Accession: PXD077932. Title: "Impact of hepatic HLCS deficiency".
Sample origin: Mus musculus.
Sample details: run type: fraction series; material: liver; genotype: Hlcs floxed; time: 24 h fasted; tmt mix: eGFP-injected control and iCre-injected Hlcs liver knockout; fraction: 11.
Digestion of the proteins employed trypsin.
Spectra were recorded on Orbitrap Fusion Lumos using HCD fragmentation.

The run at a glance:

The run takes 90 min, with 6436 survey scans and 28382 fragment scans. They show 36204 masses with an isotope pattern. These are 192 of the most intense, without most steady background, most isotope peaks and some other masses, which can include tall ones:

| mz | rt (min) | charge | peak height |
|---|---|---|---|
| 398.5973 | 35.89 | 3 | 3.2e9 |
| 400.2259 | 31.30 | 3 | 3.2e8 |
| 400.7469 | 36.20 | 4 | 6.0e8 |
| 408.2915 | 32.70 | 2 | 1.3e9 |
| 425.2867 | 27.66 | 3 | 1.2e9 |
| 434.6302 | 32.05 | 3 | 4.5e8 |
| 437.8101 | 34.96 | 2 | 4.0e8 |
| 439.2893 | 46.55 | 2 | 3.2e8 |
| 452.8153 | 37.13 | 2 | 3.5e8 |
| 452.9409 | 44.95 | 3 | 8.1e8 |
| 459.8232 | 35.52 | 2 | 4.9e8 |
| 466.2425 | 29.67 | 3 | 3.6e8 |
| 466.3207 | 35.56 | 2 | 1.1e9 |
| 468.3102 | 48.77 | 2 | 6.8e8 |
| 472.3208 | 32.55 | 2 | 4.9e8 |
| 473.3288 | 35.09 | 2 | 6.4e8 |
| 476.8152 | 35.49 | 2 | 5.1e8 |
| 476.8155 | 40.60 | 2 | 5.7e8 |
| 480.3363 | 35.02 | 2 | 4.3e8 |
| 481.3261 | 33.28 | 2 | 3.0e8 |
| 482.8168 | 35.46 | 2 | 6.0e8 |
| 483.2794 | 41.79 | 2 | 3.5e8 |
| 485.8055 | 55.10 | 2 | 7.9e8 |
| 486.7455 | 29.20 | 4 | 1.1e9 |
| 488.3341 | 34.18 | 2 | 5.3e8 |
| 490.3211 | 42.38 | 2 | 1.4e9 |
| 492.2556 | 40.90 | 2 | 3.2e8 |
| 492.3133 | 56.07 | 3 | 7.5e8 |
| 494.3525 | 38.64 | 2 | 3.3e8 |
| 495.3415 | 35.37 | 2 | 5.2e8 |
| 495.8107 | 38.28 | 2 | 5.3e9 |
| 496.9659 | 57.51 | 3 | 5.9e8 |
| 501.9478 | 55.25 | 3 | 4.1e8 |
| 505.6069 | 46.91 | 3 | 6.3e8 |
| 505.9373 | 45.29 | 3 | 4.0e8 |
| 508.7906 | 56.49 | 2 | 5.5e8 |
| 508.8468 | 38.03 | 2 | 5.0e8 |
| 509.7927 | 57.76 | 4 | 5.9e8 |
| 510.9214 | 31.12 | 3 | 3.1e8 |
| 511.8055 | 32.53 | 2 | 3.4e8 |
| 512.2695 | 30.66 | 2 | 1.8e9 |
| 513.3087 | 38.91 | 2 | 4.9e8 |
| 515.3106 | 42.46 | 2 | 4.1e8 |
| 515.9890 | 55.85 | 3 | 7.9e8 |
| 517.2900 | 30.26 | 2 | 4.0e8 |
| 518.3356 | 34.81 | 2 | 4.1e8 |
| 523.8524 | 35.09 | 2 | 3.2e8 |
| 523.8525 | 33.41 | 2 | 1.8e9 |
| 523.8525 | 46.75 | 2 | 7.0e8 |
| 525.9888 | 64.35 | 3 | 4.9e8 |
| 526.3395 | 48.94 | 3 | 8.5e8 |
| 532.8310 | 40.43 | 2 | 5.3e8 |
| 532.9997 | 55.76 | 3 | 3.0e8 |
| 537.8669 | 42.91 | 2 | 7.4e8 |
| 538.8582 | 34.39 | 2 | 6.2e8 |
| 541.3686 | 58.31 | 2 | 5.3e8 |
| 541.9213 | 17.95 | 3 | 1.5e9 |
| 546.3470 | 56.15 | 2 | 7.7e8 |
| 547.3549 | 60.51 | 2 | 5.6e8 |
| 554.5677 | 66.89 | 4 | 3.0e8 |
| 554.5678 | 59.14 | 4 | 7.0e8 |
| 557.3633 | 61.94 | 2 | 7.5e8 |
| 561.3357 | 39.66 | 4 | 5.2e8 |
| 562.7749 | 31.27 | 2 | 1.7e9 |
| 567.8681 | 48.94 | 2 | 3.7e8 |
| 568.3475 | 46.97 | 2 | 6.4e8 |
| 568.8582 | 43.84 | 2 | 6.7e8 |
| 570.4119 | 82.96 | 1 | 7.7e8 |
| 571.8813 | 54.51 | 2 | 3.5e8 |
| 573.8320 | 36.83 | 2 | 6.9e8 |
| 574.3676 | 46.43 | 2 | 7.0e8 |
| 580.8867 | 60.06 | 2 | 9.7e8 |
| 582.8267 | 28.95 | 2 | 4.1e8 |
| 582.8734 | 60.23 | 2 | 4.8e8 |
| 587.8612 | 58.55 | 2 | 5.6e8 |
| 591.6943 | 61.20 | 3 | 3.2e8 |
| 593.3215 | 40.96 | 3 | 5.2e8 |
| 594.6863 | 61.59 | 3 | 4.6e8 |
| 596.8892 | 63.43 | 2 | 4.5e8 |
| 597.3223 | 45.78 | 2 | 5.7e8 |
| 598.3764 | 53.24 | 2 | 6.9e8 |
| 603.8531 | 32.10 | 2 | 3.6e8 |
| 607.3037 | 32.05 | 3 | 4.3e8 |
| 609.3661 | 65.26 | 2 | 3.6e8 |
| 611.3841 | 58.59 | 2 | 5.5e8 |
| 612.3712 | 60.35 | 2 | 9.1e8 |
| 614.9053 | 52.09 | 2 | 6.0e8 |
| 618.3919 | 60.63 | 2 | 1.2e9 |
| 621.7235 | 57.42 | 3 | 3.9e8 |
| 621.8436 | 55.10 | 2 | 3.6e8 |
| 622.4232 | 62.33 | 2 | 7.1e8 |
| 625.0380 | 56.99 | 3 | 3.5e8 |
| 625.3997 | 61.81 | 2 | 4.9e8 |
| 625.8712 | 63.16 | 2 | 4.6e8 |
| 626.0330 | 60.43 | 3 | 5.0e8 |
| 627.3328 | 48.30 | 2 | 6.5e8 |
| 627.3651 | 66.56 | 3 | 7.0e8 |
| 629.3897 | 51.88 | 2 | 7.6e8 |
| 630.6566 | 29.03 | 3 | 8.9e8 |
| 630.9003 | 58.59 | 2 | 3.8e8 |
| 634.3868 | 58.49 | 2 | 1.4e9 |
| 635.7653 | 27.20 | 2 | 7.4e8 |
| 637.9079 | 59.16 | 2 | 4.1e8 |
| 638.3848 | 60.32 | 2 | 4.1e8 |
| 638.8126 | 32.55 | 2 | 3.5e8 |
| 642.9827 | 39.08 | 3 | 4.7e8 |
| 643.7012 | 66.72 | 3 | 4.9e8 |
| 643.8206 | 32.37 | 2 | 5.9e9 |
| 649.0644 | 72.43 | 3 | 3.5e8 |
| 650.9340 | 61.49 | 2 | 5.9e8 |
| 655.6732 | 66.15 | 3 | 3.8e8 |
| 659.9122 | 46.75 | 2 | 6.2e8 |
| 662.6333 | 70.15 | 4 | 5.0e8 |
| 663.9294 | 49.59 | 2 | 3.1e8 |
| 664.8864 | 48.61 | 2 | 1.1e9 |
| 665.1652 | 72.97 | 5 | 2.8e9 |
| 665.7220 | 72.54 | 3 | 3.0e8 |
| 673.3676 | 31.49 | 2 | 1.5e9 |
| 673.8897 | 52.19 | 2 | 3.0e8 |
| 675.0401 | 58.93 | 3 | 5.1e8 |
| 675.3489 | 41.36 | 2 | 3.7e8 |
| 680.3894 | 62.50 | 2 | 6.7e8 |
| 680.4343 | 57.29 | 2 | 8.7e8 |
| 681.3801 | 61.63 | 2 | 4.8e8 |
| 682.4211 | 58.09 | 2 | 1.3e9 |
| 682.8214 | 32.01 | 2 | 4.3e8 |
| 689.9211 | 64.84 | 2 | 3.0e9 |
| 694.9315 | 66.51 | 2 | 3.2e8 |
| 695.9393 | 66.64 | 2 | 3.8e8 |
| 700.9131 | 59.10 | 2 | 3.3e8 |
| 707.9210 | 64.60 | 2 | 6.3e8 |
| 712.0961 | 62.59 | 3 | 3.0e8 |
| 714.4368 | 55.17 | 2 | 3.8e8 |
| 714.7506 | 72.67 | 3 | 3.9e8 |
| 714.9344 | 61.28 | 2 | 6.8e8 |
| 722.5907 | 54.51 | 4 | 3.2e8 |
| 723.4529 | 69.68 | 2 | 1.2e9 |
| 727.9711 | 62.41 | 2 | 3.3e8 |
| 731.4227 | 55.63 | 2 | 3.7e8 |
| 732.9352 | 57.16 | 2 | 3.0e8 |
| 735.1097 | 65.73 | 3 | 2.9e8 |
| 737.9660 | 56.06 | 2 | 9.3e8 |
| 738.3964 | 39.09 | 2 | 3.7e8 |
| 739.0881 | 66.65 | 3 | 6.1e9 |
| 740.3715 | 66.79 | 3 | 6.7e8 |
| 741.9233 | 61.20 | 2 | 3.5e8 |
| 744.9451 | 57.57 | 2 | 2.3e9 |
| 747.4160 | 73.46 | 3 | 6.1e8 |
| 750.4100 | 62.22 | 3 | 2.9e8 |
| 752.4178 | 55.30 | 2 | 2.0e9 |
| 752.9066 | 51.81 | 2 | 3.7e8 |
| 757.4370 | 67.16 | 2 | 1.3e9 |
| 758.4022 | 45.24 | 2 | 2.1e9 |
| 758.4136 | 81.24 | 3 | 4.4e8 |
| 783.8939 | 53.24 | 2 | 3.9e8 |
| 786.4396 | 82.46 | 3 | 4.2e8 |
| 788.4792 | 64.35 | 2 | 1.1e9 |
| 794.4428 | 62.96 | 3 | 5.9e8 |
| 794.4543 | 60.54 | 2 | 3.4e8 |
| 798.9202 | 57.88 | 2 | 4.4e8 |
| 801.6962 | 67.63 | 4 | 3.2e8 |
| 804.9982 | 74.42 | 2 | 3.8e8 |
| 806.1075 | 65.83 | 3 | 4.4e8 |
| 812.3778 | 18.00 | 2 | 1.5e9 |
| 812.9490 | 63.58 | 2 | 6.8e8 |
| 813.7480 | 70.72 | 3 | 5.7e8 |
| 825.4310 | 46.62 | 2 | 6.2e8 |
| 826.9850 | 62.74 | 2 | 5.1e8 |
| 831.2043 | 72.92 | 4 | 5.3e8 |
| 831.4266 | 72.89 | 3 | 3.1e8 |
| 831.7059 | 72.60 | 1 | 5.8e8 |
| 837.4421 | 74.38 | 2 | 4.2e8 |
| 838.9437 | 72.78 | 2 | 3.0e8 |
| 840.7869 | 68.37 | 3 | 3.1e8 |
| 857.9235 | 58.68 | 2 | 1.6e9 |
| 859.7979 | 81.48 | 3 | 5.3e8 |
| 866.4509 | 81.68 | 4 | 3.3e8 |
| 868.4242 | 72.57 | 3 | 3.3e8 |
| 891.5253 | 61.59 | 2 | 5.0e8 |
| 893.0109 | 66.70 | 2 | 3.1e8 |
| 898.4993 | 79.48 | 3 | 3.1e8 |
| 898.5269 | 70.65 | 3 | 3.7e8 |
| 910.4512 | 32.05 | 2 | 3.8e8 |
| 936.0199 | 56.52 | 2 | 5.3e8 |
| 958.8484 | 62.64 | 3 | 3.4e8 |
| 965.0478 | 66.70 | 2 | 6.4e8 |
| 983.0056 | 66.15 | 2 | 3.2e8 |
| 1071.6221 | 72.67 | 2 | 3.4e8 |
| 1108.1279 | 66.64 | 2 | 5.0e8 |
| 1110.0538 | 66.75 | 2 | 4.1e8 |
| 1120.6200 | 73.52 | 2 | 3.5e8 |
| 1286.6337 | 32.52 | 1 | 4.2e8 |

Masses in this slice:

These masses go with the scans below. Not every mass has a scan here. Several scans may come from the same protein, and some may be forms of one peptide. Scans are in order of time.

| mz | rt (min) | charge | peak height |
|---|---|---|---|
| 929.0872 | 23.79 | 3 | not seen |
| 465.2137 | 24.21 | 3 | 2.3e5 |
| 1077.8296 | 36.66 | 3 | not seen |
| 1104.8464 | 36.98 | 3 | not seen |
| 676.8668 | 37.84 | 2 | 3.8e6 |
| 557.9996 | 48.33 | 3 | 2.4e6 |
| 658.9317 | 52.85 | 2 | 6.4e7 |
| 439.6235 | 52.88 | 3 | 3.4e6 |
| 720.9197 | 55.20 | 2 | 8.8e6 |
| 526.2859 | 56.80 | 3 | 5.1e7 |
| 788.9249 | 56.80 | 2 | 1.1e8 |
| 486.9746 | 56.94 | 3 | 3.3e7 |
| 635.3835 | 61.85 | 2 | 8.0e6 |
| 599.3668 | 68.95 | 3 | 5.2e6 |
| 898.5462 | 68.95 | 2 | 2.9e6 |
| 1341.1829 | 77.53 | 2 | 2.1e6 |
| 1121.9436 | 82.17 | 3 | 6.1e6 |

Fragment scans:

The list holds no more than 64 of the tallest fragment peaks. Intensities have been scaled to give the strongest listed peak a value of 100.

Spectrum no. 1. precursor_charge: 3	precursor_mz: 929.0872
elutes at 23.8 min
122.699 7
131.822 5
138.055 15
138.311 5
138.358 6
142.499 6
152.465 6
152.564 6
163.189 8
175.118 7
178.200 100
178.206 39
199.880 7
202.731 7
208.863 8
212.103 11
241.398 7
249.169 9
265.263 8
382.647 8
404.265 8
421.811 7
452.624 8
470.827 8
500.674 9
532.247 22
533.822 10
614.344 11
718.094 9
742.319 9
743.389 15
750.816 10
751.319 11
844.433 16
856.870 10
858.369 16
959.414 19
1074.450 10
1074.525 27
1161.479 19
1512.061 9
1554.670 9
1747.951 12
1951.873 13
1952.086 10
Ion assignments:
y1 175.12
int(PGG) 212.10
y6 532.25
b3 614.34
b4 743.39
y18²⁺ 750.82
y18²⁺ 13C 751.32
b5 844.43
y10 858.37
y11 959.41
y12 1074.45
b7 1074.53
y13 1161.48
Leading candidate: [+229.1629]-QQQETTEPGGPGGGASDTGGPDGGGGER
Reliability: probable
Also possible: n/a
Protein: E3 ubiquitin-protein ligase RING1 (Ring1, O35730)

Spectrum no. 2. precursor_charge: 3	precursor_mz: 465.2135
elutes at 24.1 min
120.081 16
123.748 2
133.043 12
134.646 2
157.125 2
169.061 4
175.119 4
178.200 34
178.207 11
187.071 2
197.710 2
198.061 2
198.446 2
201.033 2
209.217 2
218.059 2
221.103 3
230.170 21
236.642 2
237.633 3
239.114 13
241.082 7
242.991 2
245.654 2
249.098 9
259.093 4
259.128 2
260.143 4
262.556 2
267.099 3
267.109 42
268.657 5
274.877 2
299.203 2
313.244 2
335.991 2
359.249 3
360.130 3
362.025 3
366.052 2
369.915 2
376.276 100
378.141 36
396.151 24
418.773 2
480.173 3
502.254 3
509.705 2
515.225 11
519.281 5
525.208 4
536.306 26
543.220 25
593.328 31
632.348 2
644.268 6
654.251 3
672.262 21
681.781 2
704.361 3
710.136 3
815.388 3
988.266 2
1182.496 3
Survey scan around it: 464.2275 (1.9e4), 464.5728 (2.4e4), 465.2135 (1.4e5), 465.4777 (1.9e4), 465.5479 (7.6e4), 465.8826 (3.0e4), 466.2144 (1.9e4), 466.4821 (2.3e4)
Ion assignments:
F immonium 120.08
C(cam) immonium 133.04
int(EG-H2O) 169.06
int(EG) 187.07
int(GC[+57.0215]) 218.06
whole tag 230.17
a2 239.11
int(EE-H2O) 241.08
b2-H2O 249.10
int(EE) 259.09
y2-NH3²⁺ 260.14
b2 267.11
y2²⁺ 268.66
y1-NH3 359.25
y1 376.28
b3-H2O 378.14
b3 396.15
a4 515.23
y2-NH3 519.28
b4-H2O 525.21
y2 536.31
b4 543.22
y3 593.33
a5 644.27
b5-H2O 654.25
b5 672.26
y4-H2O 704.36
Leading candidate: HEEFEEGC[+57.0215]K[+229.1629]
Reliability: secure
Also possible: n/a
Protein: Glyoxalase domain-containing protein 4 (Glod4, Q9CPV4)

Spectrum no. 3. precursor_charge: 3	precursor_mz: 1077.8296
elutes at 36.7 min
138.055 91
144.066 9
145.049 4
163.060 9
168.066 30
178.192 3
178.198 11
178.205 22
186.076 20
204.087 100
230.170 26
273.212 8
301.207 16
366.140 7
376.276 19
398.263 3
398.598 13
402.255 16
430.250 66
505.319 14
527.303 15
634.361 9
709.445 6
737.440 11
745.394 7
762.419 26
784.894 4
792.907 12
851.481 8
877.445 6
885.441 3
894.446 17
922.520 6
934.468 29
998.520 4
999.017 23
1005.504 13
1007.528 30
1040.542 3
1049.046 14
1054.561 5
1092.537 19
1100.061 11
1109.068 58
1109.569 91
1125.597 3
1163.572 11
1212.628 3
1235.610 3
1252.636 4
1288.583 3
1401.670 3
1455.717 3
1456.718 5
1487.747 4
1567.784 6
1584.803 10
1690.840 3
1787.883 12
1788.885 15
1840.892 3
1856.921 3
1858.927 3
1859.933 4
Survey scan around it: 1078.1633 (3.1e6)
Ion assignments:
HexNAc fragment 138.06
HexNAc fragment 144.07
HexNAc-2H2O 168.07
HexNAc-H2O 186.08
HexNAc 204.09
whole tag 230.17
a1 273.21
b1 301.21
HexHexNAc 366.14
y1 376.28
a2 402.26
b2 430.25
y2 505.32
b3 527.30
y3 634.36
a5 709.45
b5 737.44
y4-NH3 745.39
y4 762.42
y13²⁺ 792.91
b6 851.48
y5 877.45
b7 922.52
y6 934.47
y7 1005.50
Y0²⁺ 1007.53
y8 1092.54
Y1²⁺ 1109.07
Y1²⁺ 13C 1109.57
y9 1163.57
b11-NH3 1235.61
b11 1252.64
y12 1487.75
y13-NH3 1567.78
y13 1584.80
Leading candidate: [+229.1629]-AEPPLN[+1216.4229]ASAGDQEEK[+229.1629] via the M+1 peak
Reliability: probable
Also possible: n/a
Protein: Hypoxia up-regulated protein 1 (Hyou1, Q9JKR6)

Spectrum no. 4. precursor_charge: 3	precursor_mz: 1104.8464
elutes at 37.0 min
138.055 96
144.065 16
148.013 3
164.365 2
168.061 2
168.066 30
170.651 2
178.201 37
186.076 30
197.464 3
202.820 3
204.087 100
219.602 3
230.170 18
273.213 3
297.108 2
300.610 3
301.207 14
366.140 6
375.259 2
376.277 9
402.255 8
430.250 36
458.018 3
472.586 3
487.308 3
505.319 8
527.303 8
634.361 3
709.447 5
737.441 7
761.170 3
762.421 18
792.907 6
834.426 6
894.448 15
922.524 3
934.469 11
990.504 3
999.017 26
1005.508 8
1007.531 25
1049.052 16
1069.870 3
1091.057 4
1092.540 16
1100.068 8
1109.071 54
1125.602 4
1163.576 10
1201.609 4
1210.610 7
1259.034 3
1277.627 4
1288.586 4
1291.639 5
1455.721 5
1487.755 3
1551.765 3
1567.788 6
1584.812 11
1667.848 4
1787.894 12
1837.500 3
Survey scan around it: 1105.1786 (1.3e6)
Ion assignments:
HexNAc fragment 138.06
HexNAc fragment 144.07
HexNAc-2H2O 168.07
HexNAc-H2O 186.08
HexNAc 204.09
whole tag 230.17
a1 273.21
b1 301.21
HexHexNAc 366.14
y1 376.28
a2 402.26
b2 430.25
y2-H2O 487.31
y2 505.32
b3 527.30
y3 634.36
a5 709.45
b5 737.44
y4 762.42
y13²⁺ 792.91
b7 922.52
y6 934.47
y7 1005.51
Y0²⁺ 1007.53
y8 1092.54
Y1²⁺ 1109.07
y9 1163.58
Y2²⁺ 1210.61
y10 1277.63
Y3²⁺ 1291.64
y12 1487.76
y13-NH3 1567.79
y13 1584.81
Leading candidate: [+229.1629]-AEPPLN[+1298.4760]ASAGDQEEK[+229.1629]
Reliability: probable
Also possible: n/a
Protein: Hypoxia up-regulated protein 1 (Hyou1, Q9JKR6)

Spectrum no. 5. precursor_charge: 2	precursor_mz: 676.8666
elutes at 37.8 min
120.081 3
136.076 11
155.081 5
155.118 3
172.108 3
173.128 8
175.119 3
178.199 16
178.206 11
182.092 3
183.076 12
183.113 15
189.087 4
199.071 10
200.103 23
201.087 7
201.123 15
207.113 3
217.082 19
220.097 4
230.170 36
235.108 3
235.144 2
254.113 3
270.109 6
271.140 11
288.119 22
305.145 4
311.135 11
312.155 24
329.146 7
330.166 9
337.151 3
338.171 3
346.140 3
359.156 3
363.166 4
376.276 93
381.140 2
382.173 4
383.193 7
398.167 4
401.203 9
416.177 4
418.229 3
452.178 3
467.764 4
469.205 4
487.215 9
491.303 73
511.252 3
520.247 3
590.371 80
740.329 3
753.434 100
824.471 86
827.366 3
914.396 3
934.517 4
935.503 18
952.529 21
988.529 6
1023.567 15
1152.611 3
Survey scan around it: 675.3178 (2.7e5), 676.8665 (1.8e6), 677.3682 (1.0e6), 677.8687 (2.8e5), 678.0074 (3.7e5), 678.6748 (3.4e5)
Ion assignments:
Y immonium 136.08
int(AQ-CO) 172.11
a2 173.13
int(EA-H2O) 183.08
b2-H2O 183.11
int(SE-CO) 189.09
int(SE-H2O) 199.07
int(AQ) 200.10
int(EA) 201.09
b2 201.12
int(AY-CO) 207.11
int(SE) 217.08
whole tag 230.17
int(AY) 235.11
int(SEA-H2O) 270.11
int(AQA) 271.14
int(SEA) 288.12
int(EAQ-H2O) 311.14
b3-H2O 312.16
int(EAQ) 329.15
b3 330.17
int(QAY) 363.17
y1 376.28
b4-H2O 383.19
b4 401.20
int(SEAQ) 416.18
y6-H2O²⁺ 467.76
y2 491.30
b5-H2O 511.25
y3 590.37
y4 753.43
y5 824.47
y6-H2O 934.52
y6-NH3 935.50
y6 952.53
y7 1023.57
y8 1152.61
Leading candidate: LSEAQAYVDK[+229.1629]
Reliability: secure
Also possible: n/a
Protein: Interferon-induced protein with tetratricopeptide repeats 3 (Ifit3, Q64345)

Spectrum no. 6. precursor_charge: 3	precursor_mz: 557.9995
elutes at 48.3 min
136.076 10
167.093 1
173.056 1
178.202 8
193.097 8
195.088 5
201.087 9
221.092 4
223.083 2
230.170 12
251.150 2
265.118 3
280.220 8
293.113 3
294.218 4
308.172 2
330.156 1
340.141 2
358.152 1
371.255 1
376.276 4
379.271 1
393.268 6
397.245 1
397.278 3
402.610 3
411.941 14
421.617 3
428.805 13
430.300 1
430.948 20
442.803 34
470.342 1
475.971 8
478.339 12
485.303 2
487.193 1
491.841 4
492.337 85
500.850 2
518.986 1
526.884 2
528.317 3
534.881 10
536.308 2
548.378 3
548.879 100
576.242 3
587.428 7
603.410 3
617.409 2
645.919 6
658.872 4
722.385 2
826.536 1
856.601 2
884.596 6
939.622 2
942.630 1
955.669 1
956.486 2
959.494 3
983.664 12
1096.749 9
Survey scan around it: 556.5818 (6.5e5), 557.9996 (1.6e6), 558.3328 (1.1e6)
Ion assignments:
Y immonium 136.08
int(HG-CO) 167.09
int(GY-CO) 193.10
int(HG) 195.09
y2-H2O 201.09
int(GY) 221.09
whole tag 230.17
int(LH) 251.15
int(YE-CO) 265.12
int(YE) 293.11
b1²⁺ 294.22
int(LHG) 308.17
int(HGY) 358.15
b3²⁺ 393.27
int(PTVV) 397.25
b4²⁺ 442.80
int(HGYE) 487.19
b5²⁺ 492.34
b6²⁺ 548.88
y5 576.24
b1 587.43
b7²⁺ 617.41
b8²⁺ 645.92
a4 856.60
b4 884.60
a5 955.67
b5 983.66
b6 1096.75
Leading candidate: [+229.1629]-K[+229.1629]PTVVLHGYEA
Reliability: secure
Also possible: n/a
Protein: Cytochrome P450 2C50 (Cyp2c50, Q91X77) (or a close relative)

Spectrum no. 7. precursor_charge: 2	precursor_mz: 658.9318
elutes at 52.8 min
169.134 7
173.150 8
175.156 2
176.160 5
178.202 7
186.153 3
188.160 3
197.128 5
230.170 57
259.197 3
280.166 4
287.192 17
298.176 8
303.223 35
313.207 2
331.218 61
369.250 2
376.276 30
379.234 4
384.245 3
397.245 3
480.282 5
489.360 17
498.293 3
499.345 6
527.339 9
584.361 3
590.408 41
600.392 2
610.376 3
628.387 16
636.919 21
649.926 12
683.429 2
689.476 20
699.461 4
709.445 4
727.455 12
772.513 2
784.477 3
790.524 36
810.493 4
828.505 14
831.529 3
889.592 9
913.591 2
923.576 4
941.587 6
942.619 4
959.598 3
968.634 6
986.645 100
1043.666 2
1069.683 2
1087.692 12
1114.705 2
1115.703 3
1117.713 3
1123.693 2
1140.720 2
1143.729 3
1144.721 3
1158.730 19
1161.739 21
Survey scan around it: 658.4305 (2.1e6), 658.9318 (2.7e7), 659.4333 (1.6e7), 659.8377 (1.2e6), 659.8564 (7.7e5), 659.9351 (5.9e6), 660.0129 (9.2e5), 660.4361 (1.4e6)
Ion assignments:
int(PV-CO) 169.13
int(PV) 197.13
whole tag 230.17
int(PVT-H2O) 280.17
int(PVT) 298.18
a1 303.22
b1 331.22
y1 376.28
int(PVTV) 397.25
y2 489.36
int(PVTVT) 498.29
a3 499.35
b3 527.34
y3 590.41
a4 600.39
b4-H2O 610.38
b4 628.39
precursor-H2O²⁺ 649.93
y4 689.48
a5 699.46
b5-H2O 709.45
b5 727.46
y5-H2O 772.51
y5 790.52
b6-H2O 810.49
b6 828.51
y6 889.59
a7 913.59
b7-H2O 923.58
b7 941.59
y7-H2O 968.63
y7 986.65
Leading candidate: [+229.1629]-TPVTVTLK[+229.1629]
Reliability: secure
Also possible: n/a
Protein: Hypoxia up-regulated protein 1 (Hyou1, Q9JKR6)

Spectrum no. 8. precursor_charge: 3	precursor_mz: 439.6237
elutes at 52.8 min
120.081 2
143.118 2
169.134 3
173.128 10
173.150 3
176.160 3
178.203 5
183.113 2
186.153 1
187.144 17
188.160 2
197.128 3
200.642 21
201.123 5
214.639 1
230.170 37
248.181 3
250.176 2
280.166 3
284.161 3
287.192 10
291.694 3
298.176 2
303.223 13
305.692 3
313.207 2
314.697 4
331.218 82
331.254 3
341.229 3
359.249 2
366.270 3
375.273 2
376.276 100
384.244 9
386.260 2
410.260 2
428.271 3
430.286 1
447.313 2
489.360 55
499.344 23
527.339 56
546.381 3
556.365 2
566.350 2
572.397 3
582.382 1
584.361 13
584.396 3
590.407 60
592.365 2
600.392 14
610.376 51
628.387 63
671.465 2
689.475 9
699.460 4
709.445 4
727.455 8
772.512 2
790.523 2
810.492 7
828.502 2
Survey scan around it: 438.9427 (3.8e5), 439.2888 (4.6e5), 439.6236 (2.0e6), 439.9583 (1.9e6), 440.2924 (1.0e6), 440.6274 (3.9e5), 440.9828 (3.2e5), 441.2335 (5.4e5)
Same neutral mass as scan 7, in a different charge state and at about the same time. The peaks in common include that scan's b4, b5, b6, y1, y2, y3, y4 and y5.
Ion assignments:
int(PV-CO) 169.13
int(VT-CO) 173.13
int(VT-H2O) 183.11
int(PV) 197.13
int(VT) 201.12
whole tag 230.17
int(PVT-H2O) 280.17
y3-NH3²⁺ 287.19
int(PVT) 298.18
a1 303.22
b1 331.22
y1-NH3 359.25
y1 376.28
b2-H2O 410.26
b2 428.27
y2 489.36
a3 499.34
b3 527.34
y3-H2O 572.40
y3 590.41
a4 600.39
b4-H2O 610.38
b4 628.39
y4-H2O 671.47
y4 689.48
a5 699.46
b5-H2O 709.45
b5 727.46
y5-H2O 772.51
y5 790.52
b6-H2O 810.49
b6 828.50
Leading candidate: [+229.1629]-TPVTVTLK[+229.1629]
Reliability: secure
Also possible: n/a
Protein: Hypoxia up-regulated protein 1 (Hyou1, Q9JKR6)

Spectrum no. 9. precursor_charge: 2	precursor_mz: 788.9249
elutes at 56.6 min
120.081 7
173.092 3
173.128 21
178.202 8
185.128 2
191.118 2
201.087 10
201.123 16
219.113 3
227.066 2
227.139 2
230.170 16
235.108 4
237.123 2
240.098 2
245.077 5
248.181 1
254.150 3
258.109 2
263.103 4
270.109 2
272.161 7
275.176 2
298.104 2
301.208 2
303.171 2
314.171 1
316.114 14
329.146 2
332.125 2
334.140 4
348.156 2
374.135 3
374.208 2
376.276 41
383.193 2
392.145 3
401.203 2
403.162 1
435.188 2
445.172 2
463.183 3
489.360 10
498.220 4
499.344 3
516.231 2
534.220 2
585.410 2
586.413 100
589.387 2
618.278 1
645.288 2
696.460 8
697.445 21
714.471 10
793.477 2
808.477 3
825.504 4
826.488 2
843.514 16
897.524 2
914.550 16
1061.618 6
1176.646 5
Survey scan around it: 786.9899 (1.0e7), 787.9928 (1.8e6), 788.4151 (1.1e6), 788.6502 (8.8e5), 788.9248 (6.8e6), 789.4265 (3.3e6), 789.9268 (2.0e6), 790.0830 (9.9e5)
Ion assignments:
F immonium 120.08
int(AE-CO) 173.09
a2 173.13
int(LA) 185.13
int(FA-CO) 191.12
int(AE) 201.09
b2 201.12
int(FA) 219.11
int(ED-H2O) 227.07
whole tag 230.17
int(DF-CO) 235.11
int(EQ-H2O) 240.10
int(ED) 245.08
b3-H2O 254.15
int(EQ) 258.11
int(DF) 263.10
b3 272.16
int(AED-H2O) 298.10
int(LAE) 314.17
int(AED) 316.11
int(AEQ) 329.15
int(DFA) 334.14
int(FAE) 348.16
int(EDF-H2O) 374.14
y1 376.28
b4-H2O 383.19
int(EDF) 392.15
b4 401.20
int(AEDF) 463.18
y2 489.36
b5-H2O 498.22
b5 516.23
y3 586.41
b6-H2O 645.29
y4-H2O 696.46
y4-NH3 697.45
y4 714.47
y5-H2O 825.50
y5-NH3 826.49
y5 843.51
y6-NH3 897.52
y6 914.55
y7 1061.62
y8 1176.65
Leading candidate: SLAEDFAEQPIK[+229.1629]
Reliability: secure
Also possible: n/a
Protein: Hypoxia up-regulated protein 1 (Hyou1, Q9JKR6)

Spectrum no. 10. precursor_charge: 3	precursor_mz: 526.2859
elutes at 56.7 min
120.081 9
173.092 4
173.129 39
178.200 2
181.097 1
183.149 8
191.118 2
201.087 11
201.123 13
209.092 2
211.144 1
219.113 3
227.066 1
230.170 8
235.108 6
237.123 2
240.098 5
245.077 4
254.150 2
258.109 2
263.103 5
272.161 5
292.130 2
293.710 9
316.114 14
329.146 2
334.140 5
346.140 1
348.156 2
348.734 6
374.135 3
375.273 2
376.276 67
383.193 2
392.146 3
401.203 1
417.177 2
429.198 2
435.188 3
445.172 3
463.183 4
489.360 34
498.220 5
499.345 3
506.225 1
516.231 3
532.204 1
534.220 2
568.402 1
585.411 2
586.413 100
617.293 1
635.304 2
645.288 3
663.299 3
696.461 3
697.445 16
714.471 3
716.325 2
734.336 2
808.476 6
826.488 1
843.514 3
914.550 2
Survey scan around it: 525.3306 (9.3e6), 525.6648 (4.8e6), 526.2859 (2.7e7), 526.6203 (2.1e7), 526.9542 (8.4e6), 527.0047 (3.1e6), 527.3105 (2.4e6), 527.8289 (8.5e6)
Same neutral mass as scan 9, in a different charge state and at about the same time. Recurring here: scan 9's b4, b5, y1, y2, y3, y4, y5 and y6.
Ion assignments:
F immonium 120.08
int(AE-CO) 173.09
a2 173.13
int(PI-CO) 183.15
int(FA-CO) 191.12
int(AE) 201.09
b2 201.12
int(PI) 211.14
int(FA) 219.11
int(ED-H2O) 227.07
whole tag 230.17
int(DF-CO) 235.11
int(EQ-H2O) 240.10
int(ED) 245.08
b3-H2O 254.15
int(EQ) 258.11
int(DF) 263.10
b3 272.16
y3²⁺ 293.71
int(AED) 316.11
int(AEQ) 329.15
int(DFA) 334.14
int(FAE) 348.16
int(EDF-H2O) 374.14
y1 376.28
b4-H2O 383.19
int(EDF) 392.15
b4 401.20
int(LAED) 429.20
int(AEDF) 463.18
y2 489.36
b5-H2O 498.22
b5 516.23
y3-H2O 568.40
y3 586.41
a6 635.30
b6-H2O 645.29
b6 663.30
y4-H2O 696.46
y4-NH3 697.45
y4 714.47
b7-H2O 716.33
b7 734.34
y5-NH3 826.49
y5 843.51
y6 914.55
Leading candidate: SLAEDFAEQPIK[+229.1629]
Reliability: secure
Also possible: n/a
Protein: Hypoxia up-regulated protein 1 (Hyou1, Q9JKR6)

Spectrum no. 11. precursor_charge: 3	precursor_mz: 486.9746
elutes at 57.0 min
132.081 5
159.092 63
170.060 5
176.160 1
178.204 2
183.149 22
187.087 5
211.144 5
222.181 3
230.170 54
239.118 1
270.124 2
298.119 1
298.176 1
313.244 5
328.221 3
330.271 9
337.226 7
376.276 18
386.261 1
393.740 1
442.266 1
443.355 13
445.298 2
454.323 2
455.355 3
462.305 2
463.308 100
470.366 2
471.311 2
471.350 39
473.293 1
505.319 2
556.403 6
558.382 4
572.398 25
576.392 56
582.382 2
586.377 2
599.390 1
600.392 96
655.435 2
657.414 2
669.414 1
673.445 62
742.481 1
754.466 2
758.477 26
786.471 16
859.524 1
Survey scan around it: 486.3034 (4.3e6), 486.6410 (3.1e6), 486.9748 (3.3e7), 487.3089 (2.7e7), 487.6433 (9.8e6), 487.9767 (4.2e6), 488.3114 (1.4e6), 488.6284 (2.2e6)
Ion assignments:
W immonium 159.09
int(PL-CO) 183.15
int(PL) 211.14
whole tag 230.17
int(PLS) 298.18
y4-H2O²⁺ 328.22
a1 330.27
y4²⁺ 337.23
y1 376.28
b4²⁺ 393.74
b5²⁺ 442.27
a2 443.36
y2-H2O 445.30
b2-NH3 454.32
y2 463.31
b2 471.35
y3-H2O 558.38
a3 572.40
y3 576.39
b3-H2O 582.38
b3 600.39
y4-H2O 655.44
y4 673.45
a4 758.48
b4 786.47
y5 859.52
Leading candidate: K[+229.1629]LEWPLSK[+229.1629]
Reliability: favoured
Also possible: [+229.1629]-KLEWPLSK[+229.1629], outside chance
Protein: Glyoxalase domain-containing protein 4 (Glod4, Q9CPV4)

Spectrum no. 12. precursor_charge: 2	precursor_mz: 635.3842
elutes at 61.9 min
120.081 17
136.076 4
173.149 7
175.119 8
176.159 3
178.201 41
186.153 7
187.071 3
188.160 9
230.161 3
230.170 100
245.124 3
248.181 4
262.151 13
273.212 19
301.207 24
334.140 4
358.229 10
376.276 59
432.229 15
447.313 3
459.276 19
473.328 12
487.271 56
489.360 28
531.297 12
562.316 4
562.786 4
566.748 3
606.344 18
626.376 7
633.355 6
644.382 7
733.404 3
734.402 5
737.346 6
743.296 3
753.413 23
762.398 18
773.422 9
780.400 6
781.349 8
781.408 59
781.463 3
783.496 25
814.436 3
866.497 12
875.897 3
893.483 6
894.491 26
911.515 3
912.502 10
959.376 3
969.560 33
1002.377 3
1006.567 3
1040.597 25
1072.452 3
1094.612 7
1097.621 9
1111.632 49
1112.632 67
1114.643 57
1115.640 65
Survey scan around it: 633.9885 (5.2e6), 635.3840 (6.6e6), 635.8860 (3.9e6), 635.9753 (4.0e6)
Ion assignments:
F immonium 120.08
whole tag 230.17
a1 273.21
b1 301.21
int(GEF) 334.14
b2 358.23
y1 376.28
a3 459.28
b3 487.27
y2 489.36
precursor-H2O²⁺ 626.38
a5 753.41
b5 781.41
y4 783.50
a6 866.50
b6 894.49
y6 969.56
Leading candidate: [+229.1629]-AGEFFLK[+229.1629]
Reliability: probable
Also possible: n/a
Protein: Lipoyl synthase, mitochondrial (Lias, Q99M04)

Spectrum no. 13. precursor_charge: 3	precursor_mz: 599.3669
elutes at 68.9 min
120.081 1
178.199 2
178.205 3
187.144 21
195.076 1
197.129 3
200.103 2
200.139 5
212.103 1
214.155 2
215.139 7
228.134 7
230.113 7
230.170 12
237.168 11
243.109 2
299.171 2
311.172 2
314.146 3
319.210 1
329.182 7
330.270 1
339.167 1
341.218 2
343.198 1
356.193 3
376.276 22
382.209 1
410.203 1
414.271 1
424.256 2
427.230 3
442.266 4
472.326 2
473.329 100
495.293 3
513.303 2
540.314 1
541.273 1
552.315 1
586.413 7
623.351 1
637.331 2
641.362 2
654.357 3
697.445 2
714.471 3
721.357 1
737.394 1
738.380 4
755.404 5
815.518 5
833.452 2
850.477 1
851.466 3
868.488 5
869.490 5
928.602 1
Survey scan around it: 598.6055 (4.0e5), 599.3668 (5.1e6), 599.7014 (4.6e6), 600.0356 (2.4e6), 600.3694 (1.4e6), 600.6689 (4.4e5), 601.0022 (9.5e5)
Ion assignments:
a2 187.14
b2-H2O 197.13
int(AQ) 200.10
int(LN-CO) 200.14
int(TQ-H2O) 212.10
b2 215.14
int(LN) 228.13
int(TQ) 230.11
whole tag 230.17
y2²⁺ 237.17
int(QN) 243.11
int(NLA) 299.17
b3-H2O 311.17
int(AQN) 314.15
b3 329.18
int(LNL) 341.22
int(LTQ) 343.20
int(QNL) 356.19
y1 376.28
a4 414.27
b4-H2O 424.26
int(NLAQ) 427.23
b4 442.27
y2 473.33
b5-H2O 495.29
b5 513.30
y3 586.41
b6-H2O 623.35
b6 641.36
y4-NH3 697.45
y4 714.47
b7-H2O 737.39
b7-NH3 738.38
b7 755.40
y5 815.52
b8-H2O 850.48
b8-NH3 851.47
b8 868.49
b8 13C 869.49
y6 928.60
Leading candidate: TLNLAQNLLTQLPK[+229.1629]
Reliability: secure
Also possible: n/a
Protein: Carboxypeptidase N subunit 2 (Cpn2, Q9DBB9)

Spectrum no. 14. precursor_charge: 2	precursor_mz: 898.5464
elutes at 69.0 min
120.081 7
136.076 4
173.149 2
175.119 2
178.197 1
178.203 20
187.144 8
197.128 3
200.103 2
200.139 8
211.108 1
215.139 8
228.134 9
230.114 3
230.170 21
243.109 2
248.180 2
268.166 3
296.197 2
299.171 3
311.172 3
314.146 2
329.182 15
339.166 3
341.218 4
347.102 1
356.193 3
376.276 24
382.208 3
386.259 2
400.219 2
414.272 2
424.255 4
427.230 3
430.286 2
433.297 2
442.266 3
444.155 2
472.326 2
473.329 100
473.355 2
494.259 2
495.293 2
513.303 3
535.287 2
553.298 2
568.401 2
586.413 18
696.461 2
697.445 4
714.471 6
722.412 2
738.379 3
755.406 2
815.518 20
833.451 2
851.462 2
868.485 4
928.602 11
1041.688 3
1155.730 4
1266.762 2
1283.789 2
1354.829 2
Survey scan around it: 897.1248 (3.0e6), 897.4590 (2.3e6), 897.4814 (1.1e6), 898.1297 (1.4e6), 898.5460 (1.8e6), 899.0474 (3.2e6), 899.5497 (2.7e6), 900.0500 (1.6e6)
Same neutral mass as scan 13, in a different charge state and at about the same time. Recurring here: scan 13's b7, b8, y1, y2, y3, y4, y5 and y6.
Ion assignments:
a2 187.14
b2-H2O 197.13
int(AQ) 200.10
int(LN-CO) 200.14
b2 215.14
int(LN) 228.13
int(TQ) 230.11
whole tag 230.17
int(QN) 243.11
int(NLA) 299.17
b3-H2O 311.17
int(AQN) 314.15
b3 329.18
int(LNL) 341.22
int(QNL) 356.19
y1 376.28
a4 414.27
b4-H2O 424.26
int(NLAQ) 427.23
b4 442.27
y2 473.33
b5-H2O 495.29
b5 513.30
y3-H2O 568.40
y3 586.41
y4-H2O 696.46
y4-NH3 697.45
y4 714.47
b7-NH3 738.38
b7 755.41
y5 815.52
b8-NH3 851.46
b8 868.49
y6 928.60
y7 1041.69
y8 1155.73
y9-NH3 1266.76
y9 1283.79
y10 1354.83
Leading candidate: TLNLAQNLLTQLPK[+229.1629]
Reliability: secure
Also possible: n/a
Protein: Carboxypeptidase N subunit 2 (Cpn2, Q9DBB9)

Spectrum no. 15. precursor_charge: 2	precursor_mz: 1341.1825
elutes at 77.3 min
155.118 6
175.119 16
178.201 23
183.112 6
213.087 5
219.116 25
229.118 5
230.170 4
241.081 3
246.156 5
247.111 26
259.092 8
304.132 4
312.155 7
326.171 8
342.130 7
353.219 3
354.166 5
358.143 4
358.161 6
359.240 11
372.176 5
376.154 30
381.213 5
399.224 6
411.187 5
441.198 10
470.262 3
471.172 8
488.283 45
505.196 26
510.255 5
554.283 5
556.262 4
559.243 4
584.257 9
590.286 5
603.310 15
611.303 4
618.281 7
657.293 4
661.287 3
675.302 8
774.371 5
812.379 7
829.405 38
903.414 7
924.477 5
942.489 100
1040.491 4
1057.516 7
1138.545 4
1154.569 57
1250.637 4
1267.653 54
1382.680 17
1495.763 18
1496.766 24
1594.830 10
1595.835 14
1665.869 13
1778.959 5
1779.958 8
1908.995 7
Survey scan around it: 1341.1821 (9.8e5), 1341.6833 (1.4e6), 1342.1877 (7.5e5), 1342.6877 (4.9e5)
Ion assignments:
y1 175.12
b2-CH4SO 183.11
int(PD) 213.09
a2 219.12
int(VE) 229.12
int(EE-H2O) 241.08
y2 246.16
b2 247.11
int(EE) 259.09
b3-CH4SO 312.16
int(DLP) 326.17
int(PED) 342.13
int(EEI-H2O) 354.17
b3-H2O 358.14
int(VEE) 358.16
y3 359.24
int(EEI) 372.18
b3 376.15
int(EIGV) 399.22
b4-CH4SO 441.20
int(PEDE) 471.17
y4 488.28
b4 505.20
b5-CH4SO 554.28
int(PEDEL) 584.26
a5 590.29
y5 603.31
b6-CH4SO 611.30
b5 618.28
b6-H2O 657.29
b6 675.30
b7 774.37
y7-NH3 812.38
y7 829.41
b8 903.41
y8-H2O 924.48
y8 942.49
y9-NH3 1040.49
y9 1057.52
y10 1154.57
y11-NH3 1250.64
y11 1267.65
y12 1382.68
y13 1495.76
y13 13C 1496.77
y14 1594.83
y14 13C 1595.84
y15 1665.87
y16 1778.96
y16 13C 1779.96
Leading candidate: M[+15.9949]VEEIGVELAVLDLPDLPEDELAR
Reliability: secure
Also possible: n/a
Protein: Hypoxia up-regulated protein 1 (Hyou1, Q9JKR6)

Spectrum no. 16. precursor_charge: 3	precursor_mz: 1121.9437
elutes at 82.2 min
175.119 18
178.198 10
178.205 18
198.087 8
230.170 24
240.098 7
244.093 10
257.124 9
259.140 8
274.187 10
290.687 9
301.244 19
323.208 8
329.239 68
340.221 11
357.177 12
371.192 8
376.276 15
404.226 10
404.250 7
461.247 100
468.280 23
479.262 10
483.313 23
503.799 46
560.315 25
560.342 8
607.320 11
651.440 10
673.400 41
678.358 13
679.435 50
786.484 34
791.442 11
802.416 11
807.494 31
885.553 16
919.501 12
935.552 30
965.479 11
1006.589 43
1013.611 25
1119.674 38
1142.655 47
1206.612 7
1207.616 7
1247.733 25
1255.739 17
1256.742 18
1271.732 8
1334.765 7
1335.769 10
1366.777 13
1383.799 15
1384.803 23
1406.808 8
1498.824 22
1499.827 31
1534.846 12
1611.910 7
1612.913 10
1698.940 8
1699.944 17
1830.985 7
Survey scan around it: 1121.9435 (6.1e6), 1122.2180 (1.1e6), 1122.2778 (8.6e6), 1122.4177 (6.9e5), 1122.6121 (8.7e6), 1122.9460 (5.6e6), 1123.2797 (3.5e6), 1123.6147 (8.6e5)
Ion assignments:
y1 175.12
whole tag 230.17
int(DQ) 244.09
int(QQ) 257.12
y2-NH3 259.14
a1 301.24
b1 329.24
int(LDQ) 357.18
int(QIE) 371.19
y4 404.23
y5 461.25
int(PGPVQ) 479.26
b3 483.31
y6 560.32
int(PGPVQQ) 607.32
a5 651.44
y7 673.40
b5 679.44
y8 786.48
b6 807.49
y9 885.55
b7 935.55
b8 1006.59
y10 1013.61
b9 1119.67
y11 1142.66
b10 1247.73
y12 1255.74
y12 13C 1256.74
b11 1334.77
b11 13C 1335.77
y13-NH3 1366.78
y13 1383.80
y13 13C 1384.80
y14 1498.82
y14 13C 1499.83
b13 1534.85
y15 1611.91
y15 13C 1612.91
y16 1698.94
Leading candidate: [+229.1629]-VPGPVQQALQSAEMSLDQIEQVILVGGATR
Reliability: secure
Also possible: n/a
Protein: Hypoxia up-regulated protein 1 (Hyou1, Q9JKR6)

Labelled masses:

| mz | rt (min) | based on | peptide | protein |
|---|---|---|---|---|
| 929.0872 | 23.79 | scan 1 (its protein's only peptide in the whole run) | [+229.1629]-QQQETTEPGGPGGGASDTGGPDGGGGER | Ring1 (rests on one peptide) |
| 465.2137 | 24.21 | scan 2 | HEEFEEGC[+57.0215]K[+229.1629] | Glod4 |
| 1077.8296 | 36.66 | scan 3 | [+229.1629]-AEPPLN[+1216.4229]ASAGDQEEK[+229.1629] via the M+1 peak | Hyou1 |
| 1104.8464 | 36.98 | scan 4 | [+229.1629]-AEPPLN[+1298.4760]ASAGDQEEK[+229.1629] | Hyou1 |
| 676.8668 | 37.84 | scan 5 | LSEAQAYVDK[+229.1629] | Ifit3 |
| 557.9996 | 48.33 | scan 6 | [+229.1629]-K[+229.1629]PTVVLHGYEA | Cyp2c50 (or a close relative) |
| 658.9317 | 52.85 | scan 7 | [+229.1629]-TPVTVTLK[+229.1629] | Hyou1 |
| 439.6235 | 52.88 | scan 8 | [+229.1629]-TPVTVTLK[+229.1629] | Hyou1 |
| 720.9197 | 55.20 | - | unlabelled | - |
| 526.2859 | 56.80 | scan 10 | SLAEDFAEQPIK[+229.1629] | Hyou1 |
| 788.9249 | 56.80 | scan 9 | SLAEDFAEQPIK[+229.1629] | Hyou1 |
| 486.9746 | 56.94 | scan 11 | K[+229.1629]LEWPLSK[+229.1629] (site uncertain) | Glod4 |
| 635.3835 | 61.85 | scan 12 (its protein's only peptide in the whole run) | [+229.1629]-AGEFFLK[+229.1629] | Lias (rests on one peptide) |
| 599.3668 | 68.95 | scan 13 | TLNLAQNLLTQLPK[+229.1629] | Cpn2 |
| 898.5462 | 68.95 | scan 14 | TLNLAQNLLTQLPK[+229.1629] | Cpn2 |
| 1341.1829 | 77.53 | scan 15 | M[+15.9949]VEEIGVELAVLDLPDLPEDELAR | Hyou1 |
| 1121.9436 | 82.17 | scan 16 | [+229.1629]-VPGPVQQALQSAEMSLDQIEQVILVGGATR | Hyou1 |

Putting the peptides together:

- Scans 2 and 11: 2 peptides of Glyoxalase domain-containing protein 4 (Glod4, Q9CPV4). These scans cover residues 34-42 and 102-109 of its 298 residues.
- Scans 3, 4, 7, 8, 9, 10, 15 and 16: 5 peptides of Hypoxia up-regulated protein 1 (Hyou1, Q9JKR6). These scans cover residues 68-75, 159-170, 359-388, 695-718 and 926-940 of its 999 residues.